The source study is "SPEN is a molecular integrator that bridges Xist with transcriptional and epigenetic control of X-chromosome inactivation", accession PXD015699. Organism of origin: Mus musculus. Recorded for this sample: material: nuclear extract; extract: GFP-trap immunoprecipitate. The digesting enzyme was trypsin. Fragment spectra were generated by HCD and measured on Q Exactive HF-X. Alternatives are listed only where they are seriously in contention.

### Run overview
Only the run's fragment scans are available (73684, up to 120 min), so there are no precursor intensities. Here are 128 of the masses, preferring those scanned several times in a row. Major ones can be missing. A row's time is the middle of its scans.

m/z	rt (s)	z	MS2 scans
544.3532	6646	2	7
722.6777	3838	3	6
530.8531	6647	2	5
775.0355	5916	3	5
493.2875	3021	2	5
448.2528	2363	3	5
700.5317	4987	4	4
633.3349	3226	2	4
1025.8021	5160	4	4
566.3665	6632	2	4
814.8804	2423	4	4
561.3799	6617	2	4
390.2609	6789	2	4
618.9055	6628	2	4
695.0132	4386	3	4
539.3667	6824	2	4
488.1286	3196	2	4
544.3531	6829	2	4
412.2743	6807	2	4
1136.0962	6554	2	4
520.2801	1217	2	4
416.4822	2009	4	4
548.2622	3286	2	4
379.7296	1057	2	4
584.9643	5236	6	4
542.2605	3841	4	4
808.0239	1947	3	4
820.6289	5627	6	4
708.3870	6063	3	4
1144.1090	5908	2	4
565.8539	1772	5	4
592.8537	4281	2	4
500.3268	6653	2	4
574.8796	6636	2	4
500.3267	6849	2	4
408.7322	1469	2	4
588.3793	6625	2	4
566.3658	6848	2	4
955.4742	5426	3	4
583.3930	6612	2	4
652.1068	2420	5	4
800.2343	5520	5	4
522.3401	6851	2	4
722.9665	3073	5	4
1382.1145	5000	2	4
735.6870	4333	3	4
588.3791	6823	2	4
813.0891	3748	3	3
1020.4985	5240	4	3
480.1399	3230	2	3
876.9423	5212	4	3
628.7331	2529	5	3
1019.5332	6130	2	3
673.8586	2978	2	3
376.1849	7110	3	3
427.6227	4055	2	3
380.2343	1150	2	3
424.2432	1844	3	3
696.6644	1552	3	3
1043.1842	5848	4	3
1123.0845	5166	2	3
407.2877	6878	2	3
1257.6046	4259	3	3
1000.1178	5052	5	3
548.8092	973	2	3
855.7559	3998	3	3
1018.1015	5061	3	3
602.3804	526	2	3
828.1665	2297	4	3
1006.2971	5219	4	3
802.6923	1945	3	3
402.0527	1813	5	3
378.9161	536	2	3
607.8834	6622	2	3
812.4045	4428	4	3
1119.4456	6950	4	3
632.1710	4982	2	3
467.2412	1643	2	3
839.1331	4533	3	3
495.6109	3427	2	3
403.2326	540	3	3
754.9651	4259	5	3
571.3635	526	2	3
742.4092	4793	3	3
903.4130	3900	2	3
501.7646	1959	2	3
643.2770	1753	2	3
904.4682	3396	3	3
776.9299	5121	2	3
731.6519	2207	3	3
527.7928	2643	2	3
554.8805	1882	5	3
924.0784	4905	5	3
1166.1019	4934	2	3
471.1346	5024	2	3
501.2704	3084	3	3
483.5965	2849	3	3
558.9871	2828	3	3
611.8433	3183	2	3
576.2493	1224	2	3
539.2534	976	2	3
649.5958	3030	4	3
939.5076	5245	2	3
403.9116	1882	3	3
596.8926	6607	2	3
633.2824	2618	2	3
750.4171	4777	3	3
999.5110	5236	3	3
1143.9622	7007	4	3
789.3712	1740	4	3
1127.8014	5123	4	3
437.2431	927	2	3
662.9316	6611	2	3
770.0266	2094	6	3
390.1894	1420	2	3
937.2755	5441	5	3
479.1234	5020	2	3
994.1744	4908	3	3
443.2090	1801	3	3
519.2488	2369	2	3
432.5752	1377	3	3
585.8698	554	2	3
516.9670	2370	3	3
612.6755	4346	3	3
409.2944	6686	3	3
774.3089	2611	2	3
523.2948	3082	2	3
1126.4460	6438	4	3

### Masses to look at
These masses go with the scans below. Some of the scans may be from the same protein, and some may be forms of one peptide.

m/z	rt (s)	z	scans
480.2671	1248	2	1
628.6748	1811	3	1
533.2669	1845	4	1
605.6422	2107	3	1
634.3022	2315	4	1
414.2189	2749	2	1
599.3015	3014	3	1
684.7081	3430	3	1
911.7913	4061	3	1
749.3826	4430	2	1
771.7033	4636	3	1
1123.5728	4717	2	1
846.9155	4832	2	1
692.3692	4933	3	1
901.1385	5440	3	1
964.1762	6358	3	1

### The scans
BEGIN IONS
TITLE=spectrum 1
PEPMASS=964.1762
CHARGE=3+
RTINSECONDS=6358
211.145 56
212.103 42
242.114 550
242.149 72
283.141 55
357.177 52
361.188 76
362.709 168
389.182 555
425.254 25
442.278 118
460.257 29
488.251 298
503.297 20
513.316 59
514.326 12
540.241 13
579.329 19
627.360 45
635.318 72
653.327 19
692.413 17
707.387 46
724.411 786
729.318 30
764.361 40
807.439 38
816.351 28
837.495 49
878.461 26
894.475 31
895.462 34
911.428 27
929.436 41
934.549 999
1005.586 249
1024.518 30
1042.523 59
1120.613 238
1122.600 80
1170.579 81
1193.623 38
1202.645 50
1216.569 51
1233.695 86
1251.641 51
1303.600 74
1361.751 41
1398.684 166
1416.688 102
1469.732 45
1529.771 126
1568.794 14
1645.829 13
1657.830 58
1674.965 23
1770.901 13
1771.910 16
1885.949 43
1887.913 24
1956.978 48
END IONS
First choice: (+42.01)-AQFVFESDLHSLLQLDAPIPNAPVAR, 0.99
Protein: Cell division cycle protein 20 homolog (Cdc20, Q9JJ66)
Peak annotations: 934.549 (y9), 724.411 (y7), 389.182 (b3), 242.114 (b2), 488.251 (b4), 1005.586 (y10), 1120.613 (y11), 362.709 (y7++), 1398.684 (b12-H2O), 1529.771 (b13), 442.278 (y4), 1416.688 (b12), 1233.695 (y12), 361.188 (a3), 1303.600 (b11), 242.149 (internal-LQ), 635.318 (b5), 513.316 (y5), 1657.830 (b14), 211.145 (internal-PI), 283.141 (internal-PNA), 357.177 (internal-QLD), 1216.569 (b10), 837.495 (y8), 1956.978 (b17), 707.387 (y7-NH3), 627.360 (y6), 1885.949 (b16), 212.103 (internal-PN), 1361.751 (y13), 764.361 (b6), 1193.623 (y22-NH3++), 460.257 (a4), 425.254 (y4-NH3), 1674.965 (y16), 503.297 (y10++), 1771.910 (b15 isotope), 1770.901 (b15)

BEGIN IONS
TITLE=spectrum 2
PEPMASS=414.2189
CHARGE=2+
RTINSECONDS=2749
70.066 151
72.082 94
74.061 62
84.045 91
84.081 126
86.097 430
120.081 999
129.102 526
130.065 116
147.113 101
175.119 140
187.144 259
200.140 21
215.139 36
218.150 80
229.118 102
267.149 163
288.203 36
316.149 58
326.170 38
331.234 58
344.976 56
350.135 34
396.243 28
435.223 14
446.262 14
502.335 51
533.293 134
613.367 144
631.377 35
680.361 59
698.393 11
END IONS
First choice: FFSDLAK, 0.99
Protein: Ubiquitin carboxyl-terminal hydrolase 26 (Usp26, Q99MX1)
Peak annotations: 120.081 (F immonium), 129.102 (y1-H2O), 86.097 (L/I immonium), 267.149 (y5++), 533.293 (y5), 84.081 (K-NH3 immonium), 229.118 (internal-DL), 147.113 (y1), 218.150 (y2), 680.361 (y6), 331.234 (y3), 316.149 (internal-SDL), 350.135 (internal-FSD), 200.140 (y2-H2O), 446.262 (y4)

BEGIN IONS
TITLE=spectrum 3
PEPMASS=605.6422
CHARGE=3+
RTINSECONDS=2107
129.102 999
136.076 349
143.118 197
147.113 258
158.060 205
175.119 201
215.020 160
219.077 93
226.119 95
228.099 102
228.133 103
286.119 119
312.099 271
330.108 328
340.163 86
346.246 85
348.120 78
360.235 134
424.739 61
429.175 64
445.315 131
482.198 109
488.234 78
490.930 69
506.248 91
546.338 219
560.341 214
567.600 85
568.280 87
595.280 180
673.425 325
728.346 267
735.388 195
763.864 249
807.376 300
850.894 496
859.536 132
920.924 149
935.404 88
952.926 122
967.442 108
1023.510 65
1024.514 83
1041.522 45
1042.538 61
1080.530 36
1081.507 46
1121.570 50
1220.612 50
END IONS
First choice: GDTAHIVGSELTKETEK, 0.90
Protein: Ubiquitin carboxyl-terminal hydrolase 26 (Usp26, Q99MX1)
Peak annotations: 129.102 (y1-H2O), 147.113 (y1), 735.388 (y6), 595.280 (b6), 482.198 (b5), 967.442 (b10), 506.248 (y4), 488.234 (y4-H2O), 424.739 (y7++), 1121.570 (y10), 1080.530 (b11)
Probably mixed in: GKPQNLSASASVLDVKAK (3+, m/z 605.01): 346.246 (y3), 445.315 (y4), 560.341 (y5), 673.425 (y6)

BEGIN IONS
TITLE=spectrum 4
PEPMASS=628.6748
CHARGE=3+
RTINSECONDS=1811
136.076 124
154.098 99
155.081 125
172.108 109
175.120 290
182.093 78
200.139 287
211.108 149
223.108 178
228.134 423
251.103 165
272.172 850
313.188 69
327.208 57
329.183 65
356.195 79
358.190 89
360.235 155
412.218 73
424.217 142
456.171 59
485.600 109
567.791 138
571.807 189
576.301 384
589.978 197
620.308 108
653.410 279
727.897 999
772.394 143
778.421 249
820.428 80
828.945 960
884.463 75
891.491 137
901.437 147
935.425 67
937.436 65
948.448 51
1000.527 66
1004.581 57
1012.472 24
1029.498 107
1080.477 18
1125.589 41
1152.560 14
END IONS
First choice: VQTTPSKPGGDRFIPQR, 0.90
Protein: Cell division cycle protein 20 homolog (Cdc20, Q9JJ66)
Peak annotations: 727.897 (y13++), 828.945 (y15++), 228.134 (b2), 175.120 (y1), 200.139 (a2), 778.421 (y14++), 571.807 (y10++), 211.108 (b2-NH3), 155.081 (internal-PG), 820.428 (y15-NH3++), 884.463 (y16-NH3++), 412.218 (b4-H2O), 313.188 (internal-PSK), 329.183 (b3), 1125.589 (y10-NH3)
Probably mixed in: NLQEGQVTDPR (2+, m/z 628.82): 272.172 (y2), 356.195 (b3), 772.394 (y7), 901.437 (y8), 1029.498 (y9)

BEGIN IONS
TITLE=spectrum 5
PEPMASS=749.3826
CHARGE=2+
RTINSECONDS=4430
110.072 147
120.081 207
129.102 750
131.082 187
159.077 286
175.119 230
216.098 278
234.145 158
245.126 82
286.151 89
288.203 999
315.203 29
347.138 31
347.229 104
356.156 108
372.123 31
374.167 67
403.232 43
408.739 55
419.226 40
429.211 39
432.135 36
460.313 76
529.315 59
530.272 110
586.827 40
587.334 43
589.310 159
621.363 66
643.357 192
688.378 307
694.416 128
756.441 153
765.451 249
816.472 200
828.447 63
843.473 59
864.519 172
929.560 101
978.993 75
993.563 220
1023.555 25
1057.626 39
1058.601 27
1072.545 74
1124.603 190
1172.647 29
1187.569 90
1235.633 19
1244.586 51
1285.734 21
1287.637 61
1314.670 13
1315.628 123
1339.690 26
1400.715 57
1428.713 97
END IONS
First choice: SASQMEVASFLLSK, 0.99
Protein: Cell division cycle protein 20 homolog (Cdc20, Q9JJ66)
Peak annotations: 129.102 (y1-H2O), 159.077 (b2), 765.451 (y7), 993.563 (y9), 120.081 (F immonium), 1124.603 (y10), 131.082 (a2), 864.519 (y8), 234.145 (y2), 694.416 (y6), 356.156 (b4-H2O), 347.229 (y3), 460.313 (y4), 374.167 (b4), 419.226 (internal-ASFL), 347.138 (internal-SQM), 1339.690 (y12), 1235.633 (y11-NH3)

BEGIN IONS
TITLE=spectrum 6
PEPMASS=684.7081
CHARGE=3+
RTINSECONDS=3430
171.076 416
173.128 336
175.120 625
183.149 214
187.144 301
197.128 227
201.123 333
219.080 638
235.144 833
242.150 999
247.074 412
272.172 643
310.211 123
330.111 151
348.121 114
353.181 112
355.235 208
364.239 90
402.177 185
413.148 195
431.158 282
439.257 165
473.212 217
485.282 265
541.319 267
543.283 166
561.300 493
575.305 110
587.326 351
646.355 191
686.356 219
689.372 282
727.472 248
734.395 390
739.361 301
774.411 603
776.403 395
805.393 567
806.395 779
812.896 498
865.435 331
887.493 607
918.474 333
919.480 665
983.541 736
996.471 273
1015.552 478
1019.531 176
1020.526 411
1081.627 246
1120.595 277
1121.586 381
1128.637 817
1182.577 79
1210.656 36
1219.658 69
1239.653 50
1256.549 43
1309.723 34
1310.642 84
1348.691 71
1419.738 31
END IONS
First choice: GPEGIRGLPGVEGPRGPPGPR, 0.60
Protein: Collagen alpha-1(IX) chain (Col9a1, Q05722), if the peptide is right
Peak annotations: 272.172 (y2), 175.120 (y1), 1015.552 (b11-H2O), 1019.531 (y10), 439.257 (b9++), 1219.658 (b13)
Probably mixed in: IQLQIQETLQR (2+, m/z 685.39): 242.150 (b2), 355.235 (b3), 646.355 (y5), 774.411 (y6), 887.493 (y7), 1128.637 (y9)

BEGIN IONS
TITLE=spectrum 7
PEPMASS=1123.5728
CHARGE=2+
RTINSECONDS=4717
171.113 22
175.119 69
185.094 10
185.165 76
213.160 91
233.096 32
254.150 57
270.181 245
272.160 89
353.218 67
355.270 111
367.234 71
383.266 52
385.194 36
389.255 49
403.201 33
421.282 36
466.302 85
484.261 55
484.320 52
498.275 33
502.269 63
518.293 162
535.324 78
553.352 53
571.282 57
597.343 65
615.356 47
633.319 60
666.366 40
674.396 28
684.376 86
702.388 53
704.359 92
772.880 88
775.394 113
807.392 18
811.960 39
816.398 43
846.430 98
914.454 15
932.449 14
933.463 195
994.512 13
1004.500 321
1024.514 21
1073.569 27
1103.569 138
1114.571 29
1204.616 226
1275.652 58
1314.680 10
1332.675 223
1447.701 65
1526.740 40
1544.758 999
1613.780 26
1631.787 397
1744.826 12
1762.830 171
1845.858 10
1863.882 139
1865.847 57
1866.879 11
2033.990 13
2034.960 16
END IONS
First choice: VLGLTMSPDGATVASAAADETLR, 0.99
Protein: Cell division cycle protein 20 homolog (Cdc20, Q9JJ66)
Peak annotations: 1544.758 (y16), 1631.787 (y17), 1004.500 (y10), 270.181 (b3), 1204.616 (y12), 1332.675 (y14), 933.463 (y9), 1762.830 (y18), 518.293 (y4), 1863.882 (y19), 1103.569 (y11), 775.394 (y7), 355.270 (a4), 846.430 (y8), 704.359 (y6), 213.160 (b2), 272.160 (internal-GLT), 772.880 (y16++), 684.376 (b7-H2O), 466.302 (b5-H2O), 185.165 (a2), 175.119 (y1), 1447.701 (y15), 597.343 (b6-H2O), 633.319 (y5), 1275.652 (y13), 254.150 (internal-GLT-H2O), 702.388 (b7), 383.266 (b4), 389.255 (y3), 615.356 (b6), 816.398 (y17++), 1526.740 (y16-H2O), 403.201 (internal-GLTM), 233.096 (internal-TM), 1114.571 (prec-H2O++), 1613.780 (y17-H2O), 171.113 (internal-LG), 1024.514 (b11-H2O), 807.392 (y17-H2O++), 932.449 (y19++), 2033.990 (y21), 1744.826 (y18-H2O), 1845.858 (y19-H2O)

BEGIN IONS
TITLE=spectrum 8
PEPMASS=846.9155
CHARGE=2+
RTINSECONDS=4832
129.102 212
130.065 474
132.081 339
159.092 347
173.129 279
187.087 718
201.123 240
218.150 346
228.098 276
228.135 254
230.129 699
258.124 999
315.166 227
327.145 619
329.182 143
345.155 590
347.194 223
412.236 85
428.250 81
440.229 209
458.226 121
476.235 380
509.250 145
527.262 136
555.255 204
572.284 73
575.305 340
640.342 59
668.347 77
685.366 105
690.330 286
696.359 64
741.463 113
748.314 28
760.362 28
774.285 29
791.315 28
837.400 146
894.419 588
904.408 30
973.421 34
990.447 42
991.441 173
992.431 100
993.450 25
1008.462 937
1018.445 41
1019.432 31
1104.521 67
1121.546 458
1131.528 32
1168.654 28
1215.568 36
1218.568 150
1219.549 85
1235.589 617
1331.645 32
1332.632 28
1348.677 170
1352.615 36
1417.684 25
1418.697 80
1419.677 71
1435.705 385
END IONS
First choice: AWSLNLNGFDVEEAK, 0.99
Protein: Cell division cycle protein 20 homolog (Cdc20, Q9JJ66)
Peak annotations: 258.124 (b2), 1008.462 (y9), 230.129 (a2), 327.145 (b3-H2O), 1235.589 (y11), 345.155 (b3), 894.419 (y8), 1121.546 (y10), 1435.705 (y13), 476.235 (y4), 159.092 (W immonium), 218.150 (y2), 575.305 (y5), 690.330 (y6), 228.135 (internal-LN), 201.123 (y2-NH3), 315.166 (internal-SLN), 347.194 (y3), 129.102 (y1-H2O), 440.229 (b4-H2O), 555.255 (b5-NH3), 991.441 (y9-NH3), 1348.677 (y12), 1218.568 (y11-NH3), 837.400 (y7), 329.182 (y3-H2O), 458.226 (y4-H2O), 685.366 (b6), 428.250 (internal-SLNL), 668.347 (b6-NH3), 572.284 (b5), 1104.521 (y10-NH3), 990.447 (y9-H2O), 1331.645 (y12-NH3), 1417.684 (y13-H2O)

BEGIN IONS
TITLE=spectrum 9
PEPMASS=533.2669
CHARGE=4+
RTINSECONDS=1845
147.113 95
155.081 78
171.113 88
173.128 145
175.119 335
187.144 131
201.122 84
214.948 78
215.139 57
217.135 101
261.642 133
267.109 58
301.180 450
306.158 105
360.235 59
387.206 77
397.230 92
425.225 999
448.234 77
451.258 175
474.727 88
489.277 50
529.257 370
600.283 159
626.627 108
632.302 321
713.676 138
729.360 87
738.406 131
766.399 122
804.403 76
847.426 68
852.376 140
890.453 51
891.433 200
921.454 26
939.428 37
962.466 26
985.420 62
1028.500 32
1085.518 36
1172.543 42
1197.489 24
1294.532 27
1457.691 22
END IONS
First choice: VAEHHVATLSGHSQEVCGLR, 0.99
Protein: Cell division cycle protein 20 homolog (Cdc20, Q9JJ66)
Peak annotations: 175.119 (y1), 891.433 (y8), 171.113 (b2), 729.360 (y14++), 448.234 (y4), 804.403 (y7), 847.426 (y16++), 1172.543 (y11), 1085.518 (y10), 1028.500 (y9)

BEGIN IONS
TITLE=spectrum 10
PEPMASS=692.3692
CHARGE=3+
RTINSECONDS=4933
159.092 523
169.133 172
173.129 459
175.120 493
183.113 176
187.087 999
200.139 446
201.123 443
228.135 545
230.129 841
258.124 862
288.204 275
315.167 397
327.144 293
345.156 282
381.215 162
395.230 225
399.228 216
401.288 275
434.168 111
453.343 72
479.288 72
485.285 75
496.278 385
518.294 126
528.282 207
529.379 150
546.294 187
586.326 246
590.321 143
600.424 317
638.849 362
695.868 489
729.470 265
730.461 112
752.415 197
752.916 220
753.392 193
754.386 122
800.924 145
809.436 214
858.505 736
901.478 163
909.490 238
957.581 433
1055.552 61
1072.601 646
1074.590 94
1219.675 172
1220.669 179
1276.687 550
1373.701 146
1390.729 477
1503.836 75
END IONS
Compared with scan 8, the neutral mass is about 382.27 Da heavier. Shared peaks include scan 8's b2 and b3. Moved by the same mass: scan 8's y2 to 600.424 (y5 here), y3 to 729.470 (y6 here), y4 to 858.505 (y7 here), y5 to 957.581 (y8 here), y6 to 1072.601 (y9 here).
First choice: AWSLNLNGFDVEEAKILR, 0.99
Protein: Cell division cycle protein 20 homolog (Cdc20, Q9JJ66)
Peak annotations: 258.124 (b2), 230.129 (a2), 858.505 (y7), 1072.601 (y9), 1276.687 (y11), 228.135 (internal-LN), 159.092 (W immonium), 175.120 (y1), 695.868 (y12++), 1390.729 (y12), 173.129 (internal-SL-CO), 200.139 (internal-AK), 201.123 (internal-SL), 957.581 (y8), 315.167 (internal-SLN), 638.849 (y11++), 600.424 (y5), 327.144 (b3-H2O), 345.156 (b3), 288.204 (y2), 401.288 (y3), 729.470 (y6), 909.490 (y16++), 752.916 (y13++ isotope), 809.436 (y14++), 528.282 (y9-NH3++), 752.415 (y13++), 1220.669 (y10 isotope), 183.113 (internal-SL-H2O), 1219.675 (y10), 529.379 (y4), 1373.701 (y12-NH3), 800.924 (y14-NH3++), 434.168 (internal-NGFD), 1503.836 (y13), 479.288 (y8++)

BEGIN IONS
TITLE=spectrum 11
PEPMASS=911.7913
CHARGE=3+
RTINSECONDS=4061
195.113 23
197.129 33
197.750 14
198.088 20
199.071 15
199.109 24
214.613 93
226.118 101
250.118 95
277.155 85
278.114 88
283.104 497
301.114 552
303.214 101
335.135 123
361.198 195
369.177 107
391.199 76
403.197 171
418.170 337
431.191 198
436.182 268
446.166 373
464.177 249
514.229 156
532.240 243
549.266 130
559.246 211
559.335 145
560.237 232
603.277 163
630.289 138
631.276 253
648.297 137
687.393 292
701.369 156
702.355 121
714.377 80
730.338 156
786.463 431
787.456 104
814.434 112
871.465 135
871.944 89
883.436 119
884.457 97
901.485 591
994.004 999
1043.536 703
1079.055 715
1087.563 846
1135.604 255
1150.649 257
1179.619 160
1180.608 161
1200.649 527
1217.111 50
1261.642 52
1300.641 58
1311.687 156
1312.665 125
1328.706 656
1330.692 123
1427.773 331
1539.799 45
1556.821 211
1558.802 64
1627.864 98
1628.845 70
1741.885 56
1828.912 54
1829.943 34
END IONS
First choice: EGNYLAVGTSNAEVQLWDVQQQKR, 0.99
Protein: Cell division cycle protein 20 homolog (Cdc20, Q9JJ66)
Peak annotations: 994.004 (y17++), 1087.563 (y8), 1079.055 (y19++), 1043.536 (y18++), 1328.706 (y10), 901.485 (y7), 301.114 (b3), 1200.649 (y9), 283.104 (b3-H2O), 786.463 (y6), 446.166 (b4-H2O), 1427.773 (y11), 687.393 (y5), 436.182 (a4), 1135.604 (y20++), 631.276 (b6-NH3), 464.177 (b4), 560.237 (b5-NH3), 1556.821 (y12), 559.246 (b5-H2O), 1311.687 (y10-NH3), 730.338 (b7-NH3), 559.335 (y4), 630.289 (b6-H2O), 648.297 (b6), 871.465 (y14++), 335.135 (internal-GNY), 814.434 (y13++), 303.214 (y2), 1627.864 (y13), 884.457 (y7-NH3), 250.118 (internal-NY-CO), 278.114 (internal-NY), 277.155 (internal-YL), 391.199 (internal-NYL), 1741.885 (y14), 1828.912 (y15), 1539.799 (y12-NH3)

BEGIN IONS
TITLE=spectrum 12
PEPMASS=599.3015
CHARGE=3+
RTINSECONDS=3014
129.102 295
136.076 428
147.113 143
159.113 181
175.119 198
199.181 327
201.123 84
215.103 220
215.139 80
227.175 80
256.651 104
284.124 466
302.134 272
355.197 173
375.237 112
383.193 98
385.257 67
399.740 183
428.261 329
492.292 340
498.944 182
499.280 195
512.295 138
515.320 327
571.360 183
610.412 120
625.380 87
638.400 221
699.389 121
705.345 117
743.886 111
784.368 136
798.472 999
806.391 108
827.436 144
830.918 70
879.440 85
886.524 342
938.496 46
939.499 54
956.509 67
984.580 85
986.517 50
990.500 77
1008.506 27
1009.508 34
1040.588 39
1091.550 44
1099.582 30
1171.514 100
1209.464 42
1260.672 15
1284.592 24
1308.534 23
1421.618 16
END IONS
First choice: RQSWFTYSDLHVTR, 0.99
Protein: Ubiquitin carboxyl-terminal hydrolase 26 (Usp26, Q99MX1)
Peak annotations: 136.076 (Y immonium), 175.119 (y1), 827.436 (y7), 512.295 (y4), 705.345 (b5), 375.237 (y3), 806.391 (b6), 256.651 (y4++), 1171.514 (b9), 625.380 (y5), 990.500 (y8), 1091.550 (y9), 1284.592 (b10)

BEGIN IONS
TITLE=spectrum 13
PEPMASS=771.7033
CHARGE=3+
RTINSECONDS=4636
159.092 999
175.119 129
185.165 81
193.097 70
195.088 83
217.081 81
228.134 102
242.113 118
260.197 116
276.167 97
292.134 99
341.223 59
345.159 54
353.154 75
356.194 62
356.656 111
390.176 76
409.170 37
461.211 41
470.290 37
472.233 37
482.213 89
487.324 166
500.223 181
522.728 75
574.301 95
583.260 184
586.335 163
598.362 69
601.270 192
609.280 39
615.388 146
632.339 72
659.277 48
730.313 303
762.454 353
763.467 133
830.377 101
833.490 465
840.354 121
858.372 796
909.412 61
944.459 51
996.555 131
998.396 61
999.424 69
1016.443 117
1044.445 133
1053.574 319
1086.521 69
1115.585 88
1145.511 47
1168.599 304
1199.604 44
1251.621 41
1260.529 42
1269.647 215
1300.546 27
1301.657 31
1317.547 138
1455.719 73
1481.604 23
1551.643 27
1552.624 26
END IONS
First choice: HGASFTEQWTDGYAFQNLIK, 0.99
Protein: Serine/threonine-protein kinase tousled-like 2 (Tlk2, O55047)
Peak annotations: 159.092 (W immonium), 858.372 (b8), 833.490 (y7), 762.454 (y6), 1053.574 (y9), 1168.599 (y10), 730.313 (b7), 1269.647 (y11), 601.270 (b6), 583.260 (b6-H2O), 500.223 (b5), 487.324 (y4), 615.388 (y5), 1317.547 (b12), 1044.445 (b9), 996.555 (y8), 840.354 (b8-H2O), 260.197 (y2), 356.656 (b7-H2O++), 228.134 (internal-NL), 830.377 (a8), 292.134 (b6-H2O++), 482.213 (b5-H2O), 195.088 (b2), 217.081 (internal-TD), 390.176 (internal-FQN), 522.728 (b9++), 353.154 (b4), 1455.719 (y12), 598.362 (y5-NH3), 356.194 (internal-QNL), 659.277 (b12++), 1145.511 (b10), 1260.529 (b11), 1251.621 (y11-H2O), 461.211 (internal-AFQN), 470.290 (y4-NH3), 472.233 (a5), 1551.643 (b14)

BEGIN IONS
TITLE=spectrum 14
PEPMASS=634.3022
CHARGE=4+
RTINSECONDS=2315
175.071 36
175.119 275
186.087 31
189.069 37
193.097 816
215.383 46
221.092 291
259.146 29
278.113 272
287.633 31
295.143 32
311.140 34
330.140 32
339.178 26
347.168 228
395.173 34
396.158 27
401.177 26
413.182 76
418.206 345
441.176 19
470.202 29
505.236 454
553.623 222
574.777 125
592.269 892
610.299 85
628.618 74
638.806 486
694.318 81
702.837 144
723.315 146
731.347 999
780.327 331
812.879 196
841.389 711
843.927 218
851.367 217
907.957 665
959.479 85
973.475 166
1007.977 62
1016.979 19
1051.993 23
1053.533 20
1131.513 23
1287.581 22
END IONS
First choice: unassigned

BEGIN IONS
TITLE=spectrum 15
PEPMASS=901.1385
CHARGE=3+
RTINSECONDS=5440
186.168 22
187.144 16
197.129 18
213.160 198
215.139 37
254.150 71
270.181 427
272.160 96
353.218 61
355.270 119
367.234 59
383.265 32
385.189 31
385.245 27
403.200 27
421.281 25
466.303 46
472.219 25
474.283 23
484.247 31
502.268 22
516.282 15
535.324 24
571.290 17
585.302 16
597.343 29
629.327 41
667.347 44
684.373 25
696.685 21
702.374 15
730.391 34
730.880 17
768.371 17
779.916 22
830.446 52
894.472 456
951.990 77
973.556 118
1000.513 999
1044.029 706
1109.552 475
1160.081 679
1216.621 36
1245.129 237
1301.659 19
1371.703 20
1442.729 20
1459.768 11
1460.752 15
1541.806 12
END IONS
Compared with scan 7, the neutral mass is about 455.26 Da heavier. Shared peaks include that scan's b2, b3 and b4. Moved by the same mass, divided by the ion's charge: scan 7's y4 to 973.556 (y7 here), y10 to 1459.768 (y13 here), y16++ to 1000.513 (y19++ here), y17++ to 1044.029 (y20++ here), y19++ to 1160.081 (y22++ here).
First choice: VLGLTMSPDGATVASAAADETLRLWR, 0.99
Protein: Cell division cycle protein 20 homolog (Cdc20, Q9JJ66)
Peak annotations: 1000.513 (y19++), 1044.029 (y20++), 1160.081 (y22++), 1109.552 (y21++), 894.472 (y17++), 270.181 (b3), 1245.129 (y24++), 213.160 (b2), 355.270 (a4), 973.556 (y7), 272.160 (internal-GLT), 951.990 (y18++), 254.150 (internal-GLT-H2O), 830.446 (y15++), 466.303 (b5-H2O), 215.139 (internal-LT), 1216.621 (y23++), 730.391 (y13++), 383.265 (b4), 597.343 (b6-H2O), 385.245 (internal-LGLT), 403.200 (internal-GLTM), 684.373 (b7-H2O), 474.283 (y3), 779.916 (y14++), 1442.729 (y13-NH3), 1371.703 (y12-NH3), 1301.659 (y25++), 197.129 (internal-LT-H2O), 187.144 (internal-LT-CO), 1541.806 (y14-NH3), 1459.768 (y13)

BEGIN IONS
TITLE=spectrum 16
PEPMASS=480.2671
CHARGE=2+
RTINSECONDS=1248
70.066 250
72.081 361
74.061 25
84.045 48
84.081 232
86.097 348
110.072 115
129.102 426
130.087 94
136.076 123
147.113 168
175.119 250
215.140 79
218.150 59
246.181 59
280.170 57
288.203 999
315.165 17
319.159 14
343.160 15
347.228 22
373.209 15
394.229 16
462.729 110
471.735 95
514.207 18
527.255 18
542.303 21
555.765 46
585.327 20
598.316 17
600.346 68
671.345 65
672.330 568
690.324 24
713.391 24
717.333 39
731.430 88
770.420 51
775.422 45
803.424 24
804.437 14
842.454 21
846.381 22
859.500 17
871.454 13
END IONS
First choice: not identified

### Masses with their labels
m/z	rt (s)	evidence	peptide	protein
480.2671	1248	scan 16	unknown	-
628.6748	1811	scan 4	VQTTPSKPGGDRFIPQR	Cdc20
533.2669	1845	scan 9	VAEHHVATLSGHSQEVCGLR	Cdc20
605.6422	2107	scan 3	GDTAHIVGSELTKETEK	Usp26
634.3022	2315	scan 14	unknown	-
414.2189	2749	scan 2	FFSDLAK	Usp26
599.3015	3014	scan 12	RQSWFTYSDLHVTR	Usp26
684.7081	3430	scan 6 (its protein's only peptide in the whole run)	GPEGIRGLPGVEGPRGPPGPR (uncertain)	Col9a1, if the peptide is right (rests on one peptide)
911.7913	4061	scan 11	EGNYLAVGTSNAEVQLWDVQQQKR	Cdc20
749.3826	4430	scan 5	SASQMEVASFLLSK	Cdc20
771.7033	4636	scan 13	HGASFTEQWTDGYAFQNLIK	Tlk2
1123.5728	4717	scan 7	VLGLTMSPDGATVASAAADETLR	Cdc20
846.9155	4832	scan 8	AWSLNLNGFDVEEAK	Cdc20
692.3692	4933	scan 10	AWSLNLNGFDVEEAKILR	Cdc20
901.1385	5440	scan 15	VLGLTMSPDGATVASAAADETLRLWR	Cdc20
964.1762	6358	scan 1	(+42.01)-AQFVFESDLHSLLQLDAPIPNAPVAR	Cdc20

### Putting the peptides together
- Scans 1, 4, 5, 7, 8, 9, 10, 11 and 15: 9 peptides of Cell division cycle protein 20 homolog (Cdc20, Q9JJ66). These scans cover residues 2-27, 67-97, 115-132, 237-260, 297-316 and 446-471 of its 499 residues.
- Scans 2, 3 and 12: 3 peptides of Ubiquitin carboxyl-terminal hydrolase 26 (Usp26, Q99MX1). These scans cover residues 179-185, 624-640 and 781-794 of its 835 residues.